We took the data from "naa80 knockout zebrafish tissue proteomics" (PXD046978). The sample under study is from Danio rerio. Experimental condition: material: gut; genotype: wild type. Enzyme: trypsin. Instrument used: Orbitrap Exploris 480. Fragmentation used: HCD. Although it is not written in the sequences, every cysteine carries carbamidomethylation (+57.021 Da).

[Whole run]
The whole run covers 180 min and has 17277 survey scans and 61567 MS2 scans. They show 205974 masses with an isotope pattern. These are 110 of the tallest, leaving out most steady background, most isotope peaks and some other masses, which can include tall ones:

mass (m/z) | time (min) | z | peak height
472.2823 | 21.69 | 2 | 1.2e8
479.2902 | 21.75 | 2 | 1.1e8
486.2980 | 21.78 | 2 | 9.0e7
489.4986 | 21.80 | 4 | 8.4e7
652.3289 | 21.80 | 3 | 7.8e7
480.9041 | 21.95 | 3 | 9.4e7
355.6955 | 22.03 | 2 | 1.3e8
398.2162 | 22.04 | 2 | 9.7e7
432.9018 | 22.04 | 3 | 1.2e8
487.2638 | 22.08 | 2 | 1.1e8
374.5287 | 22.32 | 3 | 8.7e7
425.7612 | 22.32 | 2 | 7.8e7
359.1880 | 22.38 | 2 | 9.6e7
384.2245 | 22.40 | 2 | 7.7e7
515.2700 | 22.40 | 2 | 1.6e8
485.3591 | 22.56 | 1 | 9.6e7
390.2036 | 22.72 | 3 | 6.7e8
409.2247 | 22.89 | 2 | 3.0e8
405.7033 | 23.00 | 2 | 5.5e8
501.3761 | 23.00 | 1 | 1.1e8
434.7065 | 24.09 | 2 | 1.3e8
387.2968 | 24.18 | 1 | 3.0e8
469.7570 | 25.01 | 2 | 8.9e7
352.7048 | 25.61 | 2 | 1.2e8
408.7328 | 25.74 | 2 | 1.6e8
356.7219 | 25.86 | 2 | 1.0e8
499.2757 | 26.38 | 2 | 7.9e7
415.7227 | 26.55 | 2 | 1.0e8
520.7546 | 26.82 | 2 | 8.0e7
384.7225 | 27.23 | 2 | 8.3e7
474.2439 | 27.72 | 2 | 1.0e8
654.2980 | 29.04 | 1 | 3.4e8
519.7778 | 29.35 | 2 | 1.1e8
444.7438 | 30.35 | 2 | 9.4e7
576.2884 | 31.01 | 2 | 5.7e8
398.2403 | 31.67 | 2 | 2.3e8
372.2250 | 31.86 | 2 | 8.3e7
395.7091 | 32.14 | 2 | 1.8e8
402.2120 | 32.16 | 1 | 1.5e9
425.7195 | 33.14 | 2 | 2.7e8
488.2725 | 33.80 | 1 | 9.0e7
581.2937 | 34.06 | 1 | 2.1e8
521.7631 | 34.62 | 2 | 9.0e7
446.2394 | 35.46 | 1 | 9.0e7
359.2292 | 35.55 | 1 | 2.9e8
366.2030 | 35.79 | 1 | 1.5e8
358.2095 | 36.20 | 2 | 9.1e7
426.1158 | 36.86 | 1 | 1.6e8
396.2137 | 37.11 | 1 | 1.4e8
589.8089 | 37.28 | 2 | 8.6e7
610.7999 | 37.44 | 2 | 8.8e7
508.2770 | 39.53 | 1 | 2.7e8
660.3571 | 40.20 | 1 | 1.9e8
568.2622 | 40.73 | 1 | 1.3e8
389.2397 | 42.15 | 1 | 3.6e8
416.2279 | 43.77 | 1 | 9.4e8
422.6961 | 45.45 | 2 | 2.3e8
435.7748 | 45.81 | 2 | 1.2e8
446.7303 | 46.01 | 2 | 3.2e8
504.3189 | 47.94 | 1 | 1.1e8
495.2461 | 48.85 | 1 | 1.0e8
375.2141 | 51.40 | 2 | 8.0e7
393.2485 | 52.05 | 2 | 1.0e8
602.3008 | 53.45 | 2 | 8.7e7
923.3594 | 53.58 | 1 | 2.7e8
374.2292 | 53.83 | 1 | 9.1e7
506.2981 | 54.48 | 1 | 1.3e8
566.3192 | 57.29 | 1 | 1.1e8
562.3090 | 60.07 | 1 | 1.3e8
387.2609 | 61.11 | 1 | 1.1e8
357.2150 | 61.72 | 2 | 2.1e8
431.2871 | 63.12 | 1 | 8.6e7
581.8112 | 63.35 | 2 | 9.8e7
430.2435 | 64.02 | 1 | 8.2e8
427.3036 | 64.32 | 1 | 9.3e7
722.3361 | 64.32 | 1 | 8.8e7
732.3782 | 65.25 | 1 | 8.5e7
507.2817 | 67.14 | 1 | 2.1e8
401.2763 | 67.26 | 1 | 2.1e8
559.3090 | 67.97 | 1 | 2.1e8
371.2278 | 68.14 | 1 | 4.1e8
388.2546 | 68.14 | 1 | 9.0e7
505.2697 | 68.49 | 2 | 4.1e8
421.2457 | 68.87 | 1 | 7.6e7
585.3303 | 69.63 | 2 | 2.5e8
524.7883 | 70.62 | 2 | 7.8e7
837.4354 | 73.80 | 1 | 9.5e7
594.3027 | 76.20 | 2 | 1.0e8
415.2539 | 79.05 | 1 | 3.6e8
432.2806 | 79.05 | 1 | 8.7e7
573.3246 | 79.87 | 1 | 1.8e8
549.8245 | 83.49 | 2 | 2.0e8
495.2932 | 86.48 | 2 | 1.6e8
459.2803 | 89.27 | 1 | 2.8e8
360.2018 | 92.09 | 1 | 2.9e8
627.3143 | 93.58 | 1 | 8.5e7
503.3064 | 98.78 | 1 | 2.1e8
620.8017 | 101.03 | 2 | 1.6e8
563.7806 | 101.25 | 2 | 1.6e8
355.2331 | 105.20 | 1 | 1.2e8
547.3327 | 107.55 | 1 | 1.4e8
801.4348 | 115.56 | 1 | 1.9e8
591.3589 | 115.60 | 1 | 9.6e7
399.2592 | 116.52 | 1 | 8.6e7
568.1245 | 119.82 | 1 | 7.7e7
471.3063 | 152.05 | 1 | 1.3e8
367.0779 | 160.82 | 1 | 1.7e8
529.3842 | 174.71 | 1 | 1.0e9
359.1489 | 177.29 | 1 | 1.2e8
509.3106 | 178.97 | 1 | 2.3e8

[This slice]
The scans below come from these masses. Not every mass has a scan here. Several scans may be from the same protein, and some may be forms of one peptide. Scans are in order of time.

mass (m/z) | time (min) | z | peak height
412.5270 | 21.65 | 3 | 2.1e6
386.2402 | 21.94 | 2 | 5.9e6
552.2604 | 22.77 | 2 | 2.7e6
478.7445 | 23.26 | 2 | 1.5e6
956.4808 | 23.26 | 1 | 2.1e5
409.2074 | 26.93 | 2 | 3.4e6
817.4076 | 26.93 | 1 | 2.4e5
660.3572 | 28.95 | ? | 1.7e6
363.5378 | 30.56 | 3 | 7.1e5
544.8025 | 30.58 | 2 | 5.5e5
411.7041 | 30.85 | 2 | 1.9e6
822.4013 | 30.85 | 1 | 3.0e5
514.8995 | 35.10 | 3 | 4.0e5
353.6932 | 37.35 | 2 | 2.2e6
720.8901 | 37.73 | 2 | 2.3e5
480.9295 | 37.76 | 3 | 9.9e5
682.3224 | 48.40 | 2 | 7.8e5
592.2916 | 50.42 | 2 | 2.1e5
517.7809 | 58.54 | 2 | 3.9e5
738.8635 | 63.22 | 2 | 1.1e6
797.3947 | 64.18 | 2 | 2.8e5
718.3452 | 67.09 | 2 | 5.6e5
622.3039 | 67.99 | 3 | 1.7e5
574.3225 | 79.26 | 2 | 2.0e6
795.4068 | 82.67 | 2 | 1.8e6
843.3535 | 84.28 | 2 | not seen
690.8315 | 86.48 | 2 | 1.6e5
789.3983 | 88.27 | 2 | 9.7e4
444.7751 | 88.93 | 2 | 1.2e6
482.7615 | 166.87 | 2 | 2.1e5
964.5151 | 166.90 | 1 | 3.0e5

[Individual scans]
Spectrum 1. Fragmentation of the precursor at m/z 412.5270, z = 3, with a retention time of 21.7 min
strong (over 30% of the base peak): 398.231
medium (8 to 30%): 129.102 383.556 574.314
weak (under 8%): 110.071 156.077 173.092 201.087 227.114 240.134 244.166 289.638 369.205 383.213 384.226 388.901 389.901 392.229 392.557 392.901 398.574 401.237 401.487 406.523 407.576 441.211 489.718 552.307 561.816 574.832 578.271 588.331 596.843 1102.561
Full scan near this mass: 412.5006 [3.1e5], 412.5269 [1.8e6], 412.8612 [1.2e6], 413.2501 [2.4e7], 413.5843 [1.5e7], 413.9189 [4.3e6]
Peak annotations:
| m/z | ion |
|---|---|
| 156.077 | y1 +H |
| 227.114 | y2 +A |
| 441.211 | y4 +VD |
| 578.271 | y5 +H |
| 289.638 | y5++ |
| 489.718 | y9++ |
| 240.134 | b2-H2O |
| 406.523 | precursor-H2O+++ |
| 110.071 | imm. H |
Rank 1: EKAEEAHVDAH (fairly high, 85%)

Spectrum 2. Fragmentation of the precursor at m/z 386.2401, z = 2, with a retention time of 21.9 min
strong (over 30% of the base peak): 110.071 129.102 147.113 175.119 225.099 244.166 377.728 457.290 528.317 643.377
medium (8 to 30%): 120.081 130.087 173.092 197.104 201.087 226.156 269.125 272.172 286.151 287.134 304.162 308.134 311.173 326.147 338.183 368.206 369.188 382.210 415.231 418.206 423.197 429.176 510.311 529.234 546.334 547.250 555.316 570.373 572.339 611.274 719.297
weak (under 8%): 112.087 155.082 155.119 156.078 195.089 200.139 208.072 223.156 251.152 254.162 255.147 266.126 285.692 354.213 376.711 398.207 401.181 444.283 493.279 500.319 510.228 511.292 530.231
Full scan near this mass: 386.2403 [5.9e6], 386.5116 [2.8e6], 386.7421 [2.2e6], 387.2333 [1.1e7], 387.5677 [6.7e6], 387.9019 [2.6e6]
Peak annotations:
| m/z | ion |
|---|---|
| 147.113 | y1 +K |
| 244.166 | y2 +P |
| 444.283 | y4 +SL |
| 572.339 | y5 +Q |
| 643.377 | y6 +A |
| 200.139 | b2 +KA |
| 415.231 | b4 +QS |
| 528.317 | b5 +L |
| 129.102 | y1-H2O |
| 130.087 | y1-NH3 |
| 226.156 | y2-H2O |
| 555.316 | y5-NH3 |
| 311.173 | b3-NH3 |
| 398.207 | b4-NH3 |
| 511.292 | b5-NH3 |
| 500.319 | a5 |
| 377.728 | precursor-NH3++ |
| 269.125 | int. AQS-H2O |
| 287.134 | int. AQS |
Rank 1: KAQSLPK (high, 99%)

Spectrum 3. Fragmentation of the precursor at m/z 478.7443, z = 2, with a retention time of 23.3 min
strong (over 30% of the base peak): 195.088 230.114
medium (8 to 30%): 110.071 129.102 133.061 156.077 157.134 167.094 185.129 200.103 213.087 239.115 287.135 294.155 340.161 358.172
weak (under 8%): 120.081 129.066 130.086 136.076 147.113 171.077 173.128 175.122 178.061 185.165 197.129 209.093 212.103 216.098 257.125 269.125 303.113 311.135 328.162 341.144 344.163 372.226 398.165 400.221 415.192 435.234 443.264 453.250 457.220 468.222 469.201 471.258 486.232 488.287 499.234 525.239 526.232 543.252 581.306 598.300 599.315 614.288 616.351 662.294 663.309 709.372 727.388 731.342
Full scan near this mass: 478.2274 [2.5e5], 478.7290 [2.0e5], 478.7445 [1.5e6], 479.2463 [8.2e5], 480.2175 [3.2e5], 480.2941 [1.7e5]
Peak annotations:
| m/z | ion |
|---|---|
| 133.061 | y1 +N |
| 230.114 | y2 +P |
| 358.172 | y3 +Q |
| 486.232 | y4 +Q |
| 185.129 | b2 +IA |
| 400.221 | b5 +SGA |
| 471.258 | b6 +A |
| 599.315 | b7 +Q |
| 212.103 | y2-H2O |
| 213.087 | y2-NH3 |
| 340.161 | y3-H2O |
| 341.144 | y3-NH3 |
| 468.222 | y4-H2O |
| 469.201 | y4-NH3 |
| 453.250 | b6-H2O |
| 581.306 | b7-H2O |
| 157.134 | a2 |
| 372.226 | a5 |
| 443.264 | a6 |
| 200.103 | int. GAA |
| 216.098 | int. ASG |
| 287.135 | int. ASGA |
| 328.162 | int. AQQ |
Rank 1: IASGAAQQPN (high, 99%)

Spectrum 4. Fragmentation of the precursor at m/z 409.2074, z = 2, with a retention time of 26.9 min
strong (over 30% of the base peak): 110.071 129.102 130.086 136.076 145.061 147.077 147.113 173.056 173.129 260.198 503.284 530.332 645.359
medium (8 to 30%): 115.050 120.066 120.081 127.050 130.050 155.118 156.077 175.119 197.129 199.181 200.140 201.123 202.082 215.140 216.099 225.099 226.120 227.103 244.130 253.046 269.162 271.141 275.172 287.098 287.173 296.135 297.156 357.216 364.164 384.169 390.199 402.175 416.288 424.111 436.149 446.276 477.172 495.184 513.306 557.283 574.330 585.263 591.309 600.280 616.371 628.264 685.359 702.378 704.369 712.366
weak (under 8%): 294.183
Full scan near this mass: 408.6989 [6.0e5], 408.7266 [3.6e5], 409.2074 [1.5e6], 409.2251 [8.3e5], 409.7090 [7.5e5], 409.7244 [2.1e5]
Peak annotations:
| m/z | ion |
|---|---|
| 147.113 | y1 +K |
| 260.198 | y2 +L |
| 416.288 | y4 +GV |
| 530.332 | y5 +N |
| 645.359 | y6 +D |
| 702.378 | y7 +G |
| 173.056 | b2 +DG |
| 129.102 | y1-H2O |
| 130.086 | y1-NH3 |
| 513.306 | y5-NH3 |
| 685.359 | y7-NH3 |
| 145.061 | a2 |
| 271.141 | int. NGV |
| 287.098 | int. GDN |
Rank 1: DGDNGVLK (high, 99%)

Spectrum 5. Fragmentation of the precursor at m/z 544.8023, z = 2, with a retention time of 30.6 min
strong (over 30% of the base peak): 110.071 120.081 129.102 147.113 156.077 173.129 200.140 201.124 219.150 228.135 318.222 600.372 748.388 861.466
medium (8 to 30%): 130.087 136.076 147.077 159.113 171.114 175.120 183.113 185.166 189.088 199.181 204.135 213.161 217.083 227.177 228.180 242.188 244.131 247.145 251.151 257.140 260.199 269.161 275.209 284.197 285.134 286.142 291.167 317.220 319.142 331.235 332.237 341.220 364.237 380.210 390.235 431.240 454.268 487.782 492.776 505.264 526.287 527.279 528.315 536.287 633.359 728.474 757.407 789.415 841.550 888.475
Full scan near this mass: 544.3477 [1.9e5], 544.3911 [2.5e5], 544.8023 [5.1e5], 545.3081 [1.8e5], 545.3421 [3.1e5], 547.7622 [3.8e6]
Peak annotations:
| m/z | ion |
|---|---|
| 147.113 | y1 +K |
| 291.167 | y3 +GS |
| 390.235 | y4 +V |
| 505.264 | y5 +D |
| 633.359 | y6 +K |
| 748.388 | y7 +D |
| 861.466 | y8 +L |
| 431.240 | y8++ |
| 487.782 | y9++ +L |
| 228.135 | b2 +NL |
| 341.220 | b3 +L |
| 129.102 | y1-H2O |
| 130.087 | y1-NH3 |
| 244.131 | y5-H2O++ |
| 200.140 | a2 |
| 536.287 | precursor-NH3++ |
Rank 1: NLLDKDVGSK (high, 99%)

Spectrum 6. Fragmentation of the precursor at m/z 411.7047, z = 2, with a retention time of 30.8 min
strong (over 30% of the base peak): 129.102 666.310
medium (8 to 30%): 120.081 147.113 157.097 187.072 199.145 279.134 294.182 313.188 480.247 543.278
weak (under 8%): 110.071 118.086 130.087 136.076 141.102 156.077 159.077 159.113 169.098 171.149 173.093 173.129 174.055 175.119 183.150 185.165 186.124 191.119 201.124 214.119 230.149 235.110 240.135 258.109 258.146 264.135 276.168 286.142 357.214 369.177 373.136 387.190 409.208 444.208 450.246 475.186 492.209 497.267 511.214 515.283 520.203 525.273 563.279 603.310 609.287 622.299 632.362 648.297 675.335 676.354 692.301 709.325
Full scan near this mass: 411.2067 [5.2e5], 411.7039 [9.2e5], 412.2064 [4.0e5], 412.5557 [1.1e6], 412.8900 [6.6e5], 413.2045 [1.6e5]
Peak annotations:
| m/z | ion |
|---|---|
| 147.113 | y1 +K |
| 294.182 | y2 +F |
| 409.208 | y3 +D |
| 480.247 | y4 +A |
| 609.287 | y5 +E |
| 666.310 | y6 +G |
| 157.097 | b2 +GV |
| 214.119 | b3 +G |
| 130.087 | y1-NH3 |
| 276.168 | y2-H2O |
| 648.297 | y6-H2O |
| 511.214 | b6-H2O |
| 129.102 | a2 |
| 186.124 | a3 |
| 159.077 | int. GE-CO |
| 187.072 | int. GE |
| 258.109 | int. GEA |
| 286.142 | int. VGE |
| 373.136 | int. GEAD |
| 120.081 | imm. F |
Rank 1: GVGEADFK (high, 99%)

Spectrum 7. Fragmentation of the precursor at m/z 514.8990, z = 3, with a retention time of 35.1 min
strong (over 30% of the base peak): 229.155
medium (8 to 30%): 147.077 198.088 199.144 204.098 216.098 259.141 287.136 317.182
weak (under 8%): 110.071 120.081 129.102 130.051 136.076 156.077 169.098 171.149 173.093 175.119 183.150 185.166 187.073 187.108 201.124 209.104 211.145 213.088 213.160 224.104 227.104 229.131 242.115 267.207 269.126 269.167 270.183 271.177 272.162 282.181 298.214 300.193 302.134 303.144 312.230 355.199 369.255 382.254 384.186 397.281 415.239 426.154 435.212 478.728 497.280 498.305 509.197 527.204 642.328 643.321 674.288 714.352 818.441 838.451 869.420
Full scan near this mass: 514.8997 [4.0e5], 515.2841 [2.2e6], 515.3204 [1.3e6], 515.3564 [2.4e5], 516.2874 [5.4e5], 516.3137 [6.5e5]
Peak annotations:
| m/z | ion |
|---|---|
| 156.077 | y1 +H |
| 303.144 | y2 +F |
| 643.321 | y5 +KPD |
| 869.420 | y7 +PE |
| 435.212 | y7++ |
| 209.104 | b2 +HA |
| 426.154 | b4 +GC |
| 527.204 | b5 +T |
| 509.197 | b5-H2O |
| 110.071 | imm. H |
| 120.081 | imm. F |
Rank 1: HAGCTFPEKPDFH (fairly high, 90%)

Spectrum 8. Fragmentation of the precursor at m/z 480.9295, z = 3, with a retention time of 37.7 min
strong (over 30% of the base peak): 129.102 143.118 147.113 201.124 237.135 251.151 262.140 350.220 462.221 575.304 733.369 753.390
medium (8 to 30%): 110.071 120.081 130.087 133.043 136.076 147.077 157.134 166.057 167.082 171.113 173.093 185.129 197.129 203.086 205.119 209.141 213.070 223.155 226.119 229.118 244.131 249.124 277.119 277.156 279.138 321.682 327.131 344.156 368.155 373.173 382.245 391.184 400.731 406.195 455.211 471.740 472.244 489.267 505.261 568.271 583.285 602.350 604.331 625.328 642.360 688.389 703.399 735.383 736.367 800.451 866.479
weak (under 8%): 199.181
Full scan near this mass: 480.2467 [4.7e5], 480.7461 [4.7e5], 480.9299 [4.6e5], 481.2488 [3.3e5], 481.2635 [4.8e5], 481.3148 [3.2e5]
Peak annotations:
| m/z | ion |
|---|---|
| 147.113 | y1 +K |
| 262.140 | y2 +D |
| 391.184 | y3 +E |
| 462.221 | y4 +A |
| 575.304 | y5 +L |
| 688.389 | y6 +I |
| 171.113 | b2 +GL |
| 625.328 | b6 |
| 753.390 | b7 +Q |
| 866.479 | b8 +I |
| 129.102 | y1-H2O |
| 130.087 | y1-NH3 |
| 244.131 | y2-H2O |
| 373.173 | y3-H2O |
| 735.383 | b7-H2O |
| 736.367 | b7-NH3 |
| 143.118 | a2 |
| 327.131 | int. PND |
| 568.271 | int. PNDQI |
Rank 1: GLKPNDQILAEDK (high, 99%)

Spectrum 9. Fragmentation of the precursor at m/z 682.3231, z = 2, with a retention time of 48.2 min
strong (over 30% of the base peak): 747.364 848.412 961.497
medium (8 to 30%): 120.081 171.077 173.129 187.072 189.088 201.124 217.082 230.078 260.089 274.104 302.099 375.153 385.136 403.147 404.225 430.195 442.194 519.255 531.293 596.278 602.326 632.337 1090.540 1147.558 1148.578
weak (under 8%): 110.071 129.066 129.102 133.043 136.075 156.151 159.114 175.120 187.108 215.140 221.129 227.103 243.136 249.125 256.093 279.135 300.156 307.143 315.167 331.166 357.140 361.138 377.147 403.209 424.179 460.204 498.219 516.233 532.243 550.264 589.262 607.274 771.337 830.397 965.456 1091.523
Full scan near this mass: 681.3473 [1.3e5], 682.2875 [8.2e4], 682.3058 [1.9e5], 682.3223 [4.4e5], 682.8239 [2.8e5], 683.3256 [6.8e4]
Peak annotations:
| m/z | ion |
|---|---|
| 175.120 | y1 +R |
| 404.225 | y3 +QT |
| 519.255 | y4 +D |
| 632.337 | y5 +L |
| 747.364 | y6 +D |
| 848.412 | y7 +T |
| 961.497 | y8 +I |
| 1090.540 | y9 +E |
| 1147.558 | y10 +G |
| 217.082 | b2 +TD |
| 274.104 | b3 +G |
| 403.147 | b4 +E |
| 516.233 | b5 +I |
| 830.397 | y7-H2O |
| 256.093 | b3-H2O |
| 385.136 | b4-H2O |
| 498.219 | b5-H2O |
| 189.088 | a2 |
| 375.153 | a4 |
| 187.072 | int. GE |
| 215.140 | int. IT |
| 243.136 | int. EI |
| 300.156 | int. GEI |
| 302.099 | int. DGE |
Rank 1: TDGEITDLDQTR (high, 99%)

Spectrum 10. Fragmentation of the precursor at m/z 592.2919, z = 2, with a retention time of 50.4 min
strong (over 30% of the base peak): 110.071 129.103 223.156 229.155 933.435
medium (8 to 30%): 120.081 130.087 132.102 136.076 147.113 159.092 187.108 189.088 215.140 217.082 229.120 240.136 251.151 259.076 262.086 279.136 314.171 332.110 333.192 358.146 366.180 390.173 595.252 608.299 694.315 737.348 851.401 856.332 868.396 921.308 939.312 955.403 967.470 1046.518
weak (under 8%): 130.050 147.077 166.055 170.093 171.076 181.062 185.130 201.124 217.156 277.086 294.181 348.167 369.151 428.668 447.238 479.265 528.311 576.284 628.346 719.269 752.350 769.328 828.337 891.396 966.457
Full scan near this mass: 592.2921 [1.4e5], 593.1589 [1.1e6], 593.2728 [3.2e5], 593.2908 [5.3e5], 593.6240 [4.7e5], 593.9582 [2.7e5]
Peak annotations:
| m/z | ion |
|---|---|
| 147.113 | y1 +K |
| 333.192 | y2 +W |
| 447.238 | y3 +N |
| 576.284 | y4 +E |
| 933.435 | y7 +DLE |
| 1046.518 | y8 +L |
| 251.151 | b2 +HL |
| 366.180 | b3 +D |
| 479.265 | b4 +L |
| 240.136 | b4++ |
| 608.299 | b5 +E |
| 737.348 | b6 +E |
| 851.401 | b7 +N |
| 129.103 | y1-H2O |
| 130.087 | y1-NH3 |
| 348.167 | b3-H2O |
| 223.156 | a2 |
| 110.071 | imm. H |
| 159.092 | imm. W |
Rank 1: HLDLEENWK (high, 99%)

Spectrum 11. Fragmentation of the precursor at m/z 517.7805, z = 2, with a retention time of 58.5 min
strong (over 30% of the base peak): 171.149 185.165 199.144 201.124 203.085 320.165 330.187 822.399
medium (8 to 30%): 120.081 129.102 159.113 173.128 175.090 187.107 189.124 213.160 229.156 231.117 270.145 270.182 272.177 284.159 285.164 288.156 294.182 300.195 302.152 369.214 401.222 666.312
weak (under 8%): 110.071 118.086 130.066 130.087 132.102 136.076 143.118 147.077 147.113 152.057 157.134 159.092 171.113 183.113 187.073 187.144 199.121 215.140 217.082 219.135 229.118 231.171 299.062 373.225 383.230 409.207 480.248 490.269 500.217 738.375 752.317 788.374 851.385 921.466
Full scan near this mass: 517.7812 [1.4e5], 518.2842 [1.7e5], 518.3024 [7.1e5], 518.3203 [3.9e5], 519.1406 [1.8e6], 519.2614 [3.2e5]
Against scan 6, this peptide measures about 212.15 Da heavier. Recurring here: that scan's y1, y2, y3, y4 and y6.
Peak annotations:
| m/z | ion |
|---|---|
| 147.113 | y1 +K |
| 294.182 | y2 +F |
| 409.207 | y3 +D |
| 480.248 | y4 +A |
| 666.312 | y6 +GE |
| 822.399 | y8 +GV |
| 921.466 | y9 +V |
| 213.160 | b2 +IV |
| 270.182 | b3 +G |
| 129.102 | y1-H2O |
| 130.087 | y1-NH3 |
| 185.165 | a2 |
| 120.081 | imm. F |
Rank 1: IVGVGEADFK (high, 98%)

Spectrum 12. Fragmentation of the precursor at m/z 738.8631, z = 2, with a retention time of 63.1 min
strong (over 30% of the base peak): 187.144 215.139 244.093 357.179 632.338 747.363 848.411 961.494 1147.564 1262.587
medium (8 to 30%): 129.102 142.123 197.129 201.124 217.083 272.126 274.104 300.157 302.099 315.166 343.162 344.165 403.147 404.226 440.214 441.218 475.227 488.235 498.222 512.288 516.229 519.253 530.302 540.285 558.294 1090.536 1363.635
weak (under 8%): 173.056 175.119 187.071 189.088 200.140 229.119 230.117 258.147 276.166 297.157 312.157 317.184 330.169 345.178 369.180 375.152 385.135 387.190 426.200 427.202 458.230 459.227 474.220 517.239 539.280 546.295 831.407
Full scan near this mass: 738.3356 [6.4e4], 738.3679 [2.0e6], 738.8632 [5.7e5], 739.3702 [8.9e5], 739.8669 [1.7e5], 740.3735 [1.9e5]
Against scan 9, the neutral mass is about 113.08 Da heavier. Recurring here: scan 9's y3, y4, y5, y6, y7, y8, y9 and y10. Shifted by that mass: that scan's b2 to 330.169 (b3 here), b3 to 387.190 (b4 here), b4 to 516.229 (b5 here).
Peak annotations:
| m/z | ion |
|---|---|
| 175.119 | y1 +R |
| 276.166 | y2 +T |
| 404.226 | y3 +Q |
| 519.253 | y4 +D |
| 632.338 | y5 +L |
| 747.363 | y6 +D |
| 848.411 | y7 +T |
| 961.494 | y8 +I |
| 1090.536 | y9 +E |
| 1147.564 | y10 +G |
| 1262.587 | y11 +D |
| 1363.635 | y12 +T |
| 215.139 | b2 +IT |
| 330.169 | b3 +D |
| 387.190 | b4 +G |
| 516.229 | b5 +E |
| 197.129 | b2-H2O |
| 312.157 | b3-H2O |
| 369.180 | b4-H2O |
| 498.222 | b5-H2O |
| 187.144 | a2 |
| 488.235 | a5 |
| 173.056 | int. DG |
| 187.071 | int. GE |
| 189.088 | int. TD-CO |
| 201.124 | int. DL-CO |
| 217.083 | int. TD |
| 229.119 | int. DL |
| 244.093 | int. DQ |
| 274.104 | int. TDG |
| 300.157 | int. GEI |
| 302.099 | int. DGE |
| 357.179 | int. LDQ |
| 403.147 | int. TDGE |
Rank 1: ITDGEITDLDQTR (high, 99%)

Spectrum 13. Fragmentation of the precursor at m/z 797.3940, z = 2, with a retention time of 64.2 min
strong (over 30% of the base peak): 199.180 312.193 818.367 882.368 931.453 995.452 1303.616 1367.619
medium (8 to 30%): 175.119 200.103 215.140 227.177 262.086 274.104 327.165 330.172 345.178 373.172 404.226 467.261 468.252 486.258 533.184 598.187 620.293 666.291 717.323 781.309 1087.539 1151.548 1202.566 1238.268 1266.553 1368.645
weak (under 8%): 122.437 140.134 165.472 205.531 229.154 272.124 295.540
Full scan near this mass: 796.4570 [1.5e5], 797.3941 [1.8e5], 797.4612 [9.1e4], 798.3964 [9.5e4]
Peak annotations:
| m/z | ion |
|---|---|
| 175.119 | y1 +R |
| 404.226 | y3 +QT |
| 666.291 | y5 +M(ox)D |
| 781.309 | y6 +D |
| 882.368 | y7 +T |
| 995.452 | y8 +I |
| 1151.548 | y10 +GV |
| 1266.553 | y11 +D |
| 1367.619 | y12 +T |
| 227.177 | b2 +II |
| 717.323 | y6-CH4SO |
| 818.367 | y7-CH4SO |
| 931.453 | y8-CH4SO |
| 1087.539 | y10-CH4SO |
| 1202.566 | y11-CH4SO |
| 1303.616 | y12-CH4SO |
| 199.180 | a2 |
| 215.140 | int. IT |
| 272.124 | int. DGV |
| 274.104 | int. TDG |
| 373.172 | int. TDGV |
Rank 1: IITDGVITDM(ox)DQTR (high, 99%)

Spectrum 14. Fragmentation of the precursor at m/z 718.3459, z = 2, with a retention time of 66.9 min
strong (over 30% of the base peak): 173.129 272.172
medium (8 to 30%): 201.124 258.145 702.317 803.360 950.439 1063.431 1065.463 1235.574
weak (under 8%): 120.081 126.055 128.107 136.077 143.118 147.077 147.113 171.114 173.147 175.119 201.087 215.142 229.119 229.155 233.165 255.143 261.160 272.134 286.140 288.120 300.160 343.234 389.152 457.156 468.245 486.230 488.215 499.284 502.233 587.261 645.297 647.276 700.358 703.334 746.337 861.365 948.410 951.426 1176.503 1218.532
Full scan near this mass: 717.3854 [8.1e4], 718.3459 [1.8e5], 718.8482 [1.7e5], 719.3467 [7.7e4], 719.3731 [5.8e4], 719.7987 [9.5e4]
Peak annotations:
| m/z | ion |
|---|---|
| 175.119 | y1 +R |
| 272.172 | y2 +P |
| 645.297 | y6 |
| 702.317 | y7 +G |
| 803.360 | y8 +T |
| 950.439 | y9 +F |
| 1065.463 | y10 +D |
| 1235.574 | y12 +GI |
| 201.124 | b2 +TV |
| 258.145 | b3 +G |
| 255.143 | y2-NH3 |
| 1218.532 | y12-NH3 |
| 468.245 | b5-H2O |
| 173.129 | a2 |
| 143.118 | int. GI-CO |
| 171.114 | int. GI |
| 229.119 | int. ID |
| 286.140 | int. GID |
| 120.081 | imm. F |
Rank 1: TVGIDFTGSNGDPR (high, 99%)

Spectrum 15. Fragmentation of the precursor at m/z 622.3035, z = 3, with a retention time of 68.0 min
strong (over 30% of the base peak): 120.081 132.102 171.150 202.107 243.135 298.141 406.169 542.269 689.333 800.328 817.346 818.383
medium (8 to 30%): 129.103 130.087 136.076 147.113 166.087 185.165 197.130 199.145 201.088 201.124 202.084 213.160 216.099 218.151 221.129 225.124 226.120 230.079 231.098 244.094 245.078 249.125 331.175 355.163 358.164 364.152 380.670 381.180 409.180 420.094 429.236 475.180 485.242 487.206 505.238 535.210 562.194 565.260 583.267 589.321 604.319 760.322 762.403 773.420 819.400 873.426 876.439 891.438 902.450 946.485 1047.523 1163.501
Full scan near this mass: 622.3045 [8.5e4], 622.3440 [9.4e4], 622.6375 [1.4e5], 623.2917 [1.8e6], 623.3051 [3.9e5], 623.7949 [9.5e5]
Peak annotations:
| m/z | ion |
|---|---|
| 147.113 | y1 +K |
| 218.151 | y2 +A |
| 589.321 | y5 +EEI |
| 946.485 | y8 +EDI |
| 1047.523 | y9 +T |
| 485.242 | b4 |
| 542.269 | b5 +G |
| 689.333 | b6 +F |
| 818.383 | b7 +E |
| 1163.501 | b10 +TED |
| 129.103 | y1-H2O |
| 130.087 | y1-NH3 |
| 201.124 | y2-NH3 |
| 358.164 | int. EDI |
| 487.206 | int. EDIE |
| 120.081 | imm. F |
Rank 1: AREQGFETEDIEEIAK (high, 99%)

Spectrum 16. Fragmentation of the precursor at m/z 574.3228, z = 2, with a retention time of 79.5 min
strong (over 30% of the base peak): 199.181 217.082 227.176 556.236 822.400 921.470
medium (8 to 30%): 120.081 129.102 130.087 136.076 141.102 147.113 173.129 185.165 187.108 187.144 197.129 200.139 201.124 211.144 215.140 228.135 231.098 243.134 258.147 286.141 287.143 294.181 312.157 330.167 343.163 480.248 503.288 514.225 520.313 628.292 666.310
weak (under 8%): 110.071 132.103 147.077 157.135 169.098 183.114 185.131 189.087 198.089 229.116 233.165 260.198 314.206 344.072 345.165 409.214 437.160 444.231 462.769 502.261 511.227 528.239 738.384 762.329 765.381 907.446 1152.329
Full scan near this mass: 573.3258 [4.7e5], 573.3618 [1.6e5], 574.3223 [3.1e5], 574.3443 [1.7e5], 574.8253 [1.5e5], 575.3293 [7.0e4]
Relative to scan 11, the neutral mass is about 113.08 Da heavier. The peaks in common include that scan's y1, y2, y4, y6, y8 and y9.
Peak annotations:
| m/z | ion |
|---|---|
| 147.113 | y1 +K |
| 294.181 | y2 +F |
| 480.248 | y4 +AD |
| 666.310 | y6 +GE |
| 765.381 | y7 +V |
| 822.400 | y8 +G |
| 921.470 | y9 +V |
| 227.176 | b2 +II |
| 129.102 | y1-H2O |
| 130.087 | y1-NH3 |
| 199.181 | a2 |
| 286.141 | int. VGE |
| 343.163 | int. GVGE |
| 120.081 | imm. F |
Rank 1: IIVGVGEADFK (high, 99%)

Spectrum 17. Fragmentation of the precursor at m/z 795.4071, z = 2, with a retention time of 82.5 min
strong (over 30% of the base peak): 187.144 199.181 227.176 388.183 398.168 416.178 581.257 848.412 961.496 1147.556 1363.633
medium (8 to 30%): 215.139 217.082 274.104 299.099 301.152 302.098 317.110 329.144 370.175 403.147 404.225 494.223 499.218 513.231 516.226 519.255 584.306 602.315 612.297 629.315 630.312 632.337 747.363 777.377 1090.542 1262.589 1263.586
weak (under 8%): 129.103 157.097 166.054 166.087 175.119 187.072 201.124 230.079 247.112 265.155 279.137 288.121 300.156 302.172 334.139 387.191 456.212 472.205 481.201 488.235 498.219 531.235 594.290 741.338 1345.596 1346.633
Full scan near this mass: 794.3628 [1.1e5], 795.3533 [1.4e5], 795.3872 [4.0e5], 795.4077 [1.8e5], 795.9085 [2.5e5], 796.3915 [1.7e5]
Compared with scan 12, this peptide measures about 113.09 Da heavier. Recurring here: that scan's y5, y6, y7, y8, y9, y10, y11 and y12. Moved by the same mass: that scan's b5 to 629.315 (b6 here).
Peak annotations:
| m/z | ion |
|---|---|
| 175.119 | y1 +R |
| 404.225 | y3 +QT |
| 519.255 | y4 +D |
| 632.337 | y5 +L |
| 747.363 | y6 +D |
| 848.412 | y7 +T |
| 961.496 | y8 +I |
| 1090.542 | y9 +E |
| 1147.556 | y10 +G |
| 1262.589 | y11 +D |
| 1363.633 | y12 +T |
| 227.176 | b2 +II |
| 629.315 | b6 |
| 199.181 | a2 |
| 187.072 | int. GE |
| 187.144 | int. IT-CO |
| 215.139 | int. IT |
| 217.082 | int. TD |
| 274.104 | int. TDG |
| 300.156 | int. GEI |
| 302.098 | int. DGE |
| 387.191 | int. ITDG |
| 403.147 | int. TDGE |
| 472.205 | int. DLDQ |
| 1263.586 | y11 iso1 |
Rank 1: IITDGEITDLDQTR (high, 99%)

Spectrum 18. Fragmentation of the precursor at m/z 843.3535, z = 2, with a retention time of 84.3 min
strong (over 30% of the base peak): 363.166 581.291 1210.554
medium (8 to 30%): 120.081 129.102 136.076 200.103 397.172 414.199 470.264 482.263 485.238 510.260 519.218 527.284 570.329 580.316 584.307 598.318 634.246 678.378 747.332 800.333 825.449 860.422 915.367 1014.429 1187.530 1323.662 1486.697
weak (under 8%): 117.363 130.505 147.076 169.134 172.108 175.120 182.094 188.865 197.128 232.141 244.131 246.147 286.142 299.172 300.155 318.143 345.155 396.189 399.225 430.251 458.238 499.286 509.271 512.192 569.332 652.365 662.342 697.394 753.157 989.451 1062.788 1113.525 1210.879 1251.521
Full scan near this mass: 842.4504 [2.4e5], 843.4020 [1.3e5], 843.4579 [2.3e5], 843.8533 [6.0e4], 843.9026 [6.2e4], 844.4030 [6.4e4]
Peak annotations:
| m/z | ion |
|---|---|
| 175.120 | y1 +R |
| 232.141 | y2 +G |
| 519.218 | y5 +GDD |
| 634.246 | y6 +D |
| 747.332 | y7 +L |
| 860.422 | y8 +I |
| 989.451 | y9 +E |
| 1251.521 | y11 +DM(ox) |
| 1187.530 | y11-CH4SO |
| 120.081 | imm. F |
Rank 1: ADFTDM(ox)EILDGDDGR (fairly high, 90%)

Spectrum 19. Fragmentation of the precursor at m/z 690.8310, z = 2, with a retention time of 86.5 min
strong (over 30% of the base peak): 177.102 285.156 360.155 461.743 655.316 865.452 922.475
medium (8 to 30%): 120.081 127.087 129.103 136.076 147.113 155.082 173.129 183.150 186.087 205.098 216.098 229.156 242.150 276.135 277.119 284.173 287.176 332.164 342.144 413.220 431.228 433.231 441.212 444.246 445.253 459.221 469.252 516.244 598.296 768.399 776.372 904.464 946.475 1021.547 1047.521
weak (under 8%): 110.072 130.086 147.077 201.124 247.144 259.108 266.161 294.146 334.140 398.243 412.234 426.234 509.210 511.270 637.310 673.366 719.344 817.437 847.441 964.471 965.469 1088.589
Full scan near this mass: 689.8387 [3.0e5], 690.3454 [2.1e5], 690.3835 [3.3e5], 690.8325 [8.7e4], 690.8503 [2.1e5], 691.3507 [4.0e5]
Against scan 15, this peptide measures about 484.24 Da lighter. Recurring here: scan 15's y1, y8 and y9. Moved by the same mass: scan 15's b6 to 205.098 (b2 here), b7 to 334.140 (b3 here).
Peak annotations:
| m/z | ion |
|---|---|
| 147.113 | y1 +K |
| 817.437 | y7 |
| 946.475 | y8 +E |
| 1047.521 | y9 +T |
| 205.098 | b2 +GF |
| 334.140 | b3 +E |
| 129.103 | y1-H2O |
| 130.086 | y1-NH3 |
| 201.124 | y2-NH3 |
| 177.102 | a2 |
| 120.081 | imm. F |
Rank 1: GFETEDIEEIAK (medium, 75%)

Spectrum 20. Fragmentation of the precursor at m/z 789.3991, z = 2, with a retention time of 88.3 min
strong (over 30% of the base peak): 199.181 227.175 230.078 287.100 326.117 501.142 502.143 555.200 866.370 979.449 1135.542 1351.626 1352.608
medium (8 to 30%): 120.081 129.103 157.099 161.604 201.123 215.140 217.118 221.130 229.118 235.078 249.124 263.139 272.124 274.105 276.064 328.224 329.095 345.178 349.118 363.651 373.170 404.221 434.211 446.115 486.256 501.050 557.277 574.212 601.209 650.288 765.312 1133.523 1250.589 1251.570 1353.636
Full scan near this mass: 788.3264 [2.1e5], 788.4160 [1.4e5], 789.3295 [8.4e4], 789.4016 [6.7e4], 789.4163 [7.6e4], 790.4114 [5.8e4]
Against scan 13, this peptide measures about 15.99 Da lighter. Recurring here: that scan's b2 and y3. Shifted by that mass: that scan's y5 to 650.288, y6 to 765.312, y7 to 866.370, y8 to 979.449, y10 to 1135.542.
Peak annotations:
| m/z | ion |
|---|---|
| 404.221 | y3 +QTR |
| 650.288 | y5 +MD |
| 765.312 | y6 +D |
| 866.370 | y7 +T |
| 979.449 | y8 +I |
| 1135.542 | y10 +GV |
| 1250.589 | y11 +D |
| 1351.626 | y12 +T |
| 227.175 | b2 +II |
| 328.224 | b3 +T |
| 199.181 | a2 |
| 272.124 | int. DGV |
| 274.105 | int. TDG |
| 373.170 | int. TDGV |
Rank 1: IITDGVITDMDQTR (high, 99%)

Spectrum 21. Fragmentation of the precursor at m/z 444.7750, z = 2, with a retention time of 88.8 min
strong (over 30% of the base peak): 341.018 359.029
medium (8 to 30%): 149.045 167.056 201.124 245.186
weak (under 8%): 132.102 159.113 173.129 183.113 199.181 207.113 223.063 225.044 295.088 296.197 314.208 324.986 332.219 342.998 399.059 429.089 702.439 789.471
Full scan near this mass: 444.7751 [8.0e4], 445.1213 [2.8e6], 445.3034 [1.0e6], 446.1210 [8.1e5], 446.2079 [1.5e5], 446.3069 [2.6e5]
Peak annotations:
| m/z | ion |
|---|---|
| 702.439 | y6 |
| 789.471 | y7 +S |
| 159.113 | a2 |
Rank 1: VSLESILK (medium, 75%)

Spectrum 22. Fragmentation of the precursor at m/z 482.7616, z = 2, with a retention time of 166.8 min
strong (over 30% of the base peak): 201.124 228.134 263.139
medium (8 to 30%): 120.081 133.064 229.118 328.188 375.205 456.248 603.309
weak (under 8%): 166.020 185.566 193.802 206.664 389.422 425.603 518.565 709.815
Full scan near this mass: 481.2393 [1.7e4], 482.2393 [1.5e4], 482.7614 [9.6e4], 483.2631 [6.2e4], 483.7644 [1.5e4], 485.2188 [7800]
Peak annotations:
| m/z | ion |
|---|---|
| 263.139 | y2 +PF |
| 229.118 | b2 +DI |
| 328.188 | b3 +V |
| 456.248 | b4 +Q |
| 603.309 | b5 +F |
| 201.124 | a2 |
| 228.134 | int. VQ |
| 375.205 | int. VQF |
| 120.081 | imm. F |
Rank 1: DIVQFVPF (high, 99%)

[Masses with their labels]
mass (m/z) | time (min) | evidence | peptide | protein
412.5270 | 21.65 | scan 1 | EKAEEAHVDAH | adka
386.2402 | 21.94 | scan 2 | KAQSLPK | adka
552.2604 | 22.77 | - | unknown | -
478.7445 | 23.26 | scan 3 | IASGAAQQPN | cpne1
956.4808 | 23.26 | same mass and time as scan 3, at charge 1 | IASGAAQQPN | cpne1
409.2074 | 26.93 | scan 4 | DGDNGVLK | cpne1
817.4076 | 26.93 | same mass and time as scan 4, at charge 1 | DGDNGVLK | cpne1
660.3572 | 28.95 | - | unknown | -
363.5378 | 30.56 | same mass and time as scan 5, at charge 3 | NLLDKDVGSK | cpne1
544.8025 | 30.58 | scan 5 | NLLDKDVGSK | cpne1
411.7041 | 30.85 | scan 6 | GVGEADFK | cpne1
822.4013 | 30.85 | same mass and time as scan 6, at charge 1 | GVGEADFK | cpne1
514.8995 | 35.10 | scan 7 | HAGCTFPEKPDFH | adka
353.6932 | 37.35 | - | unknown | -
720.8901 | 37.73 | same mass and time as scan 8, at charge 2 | GLKPNDQILAEDK | adka
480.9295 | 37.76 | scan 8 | GLKPNDQILAEDK | adka
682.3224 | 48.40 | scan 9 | TDGEITDLDQTR | cpne1
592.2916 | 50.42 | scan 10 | HLDLEENWK | adka
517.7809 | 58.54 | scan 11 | IVGVGEADFK | cpne1
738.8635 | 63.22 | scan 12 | ITDGEITDLDQTR | cpne1
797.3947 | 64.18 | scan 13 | IITDGVITDM(ox)DQTR | a variant or close relative of cpne1
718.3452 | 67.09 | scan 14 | TVGIDFTGSNGDPR | cpne1
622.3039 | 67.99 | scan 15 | AREQGFETEDIEEIAK | adka
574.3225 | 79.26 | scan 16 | IIVGVGEADFK | cpne1
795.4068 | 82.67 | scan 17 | IITDGEITDLDQTR | cpne1
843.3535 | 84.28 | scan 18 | ADFTDM(ox)EILDGDDGR | a variant or close relative of cpne1
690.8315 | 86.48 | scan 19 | GFETEDIEEIAK (uncertain) | adka, if the peptide is right
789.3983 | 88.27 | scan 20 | IITDGVITDMDQTR | a variant or close relative of cpne1
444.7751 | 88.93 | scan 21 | VSLESILK (uncertain) | adka, if the peptide is right
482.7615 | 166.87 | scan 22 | DIVQFVPF | cpne1
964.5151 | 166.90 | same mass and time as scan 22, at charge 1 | DIVQFVPF | cpne1

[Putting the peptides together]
- Scans 1, 2, 7, 8, 10 and 15: 6 peptides of Adenosine kinase (adka, Q6P3J9). These scans cover residues 46-58, 115-125, 163-171, 245-267 and 347-359 of its 359 residues. Scans 19 and 21 may belong here too.
- Scans 3, 4, 5, 6, 9, 11, 12, 13, 14, 16, 17, 18, 20 and 22: 13 peptides of Copine-3 (cpne1, A0A8M2BH47) or of its close relatives.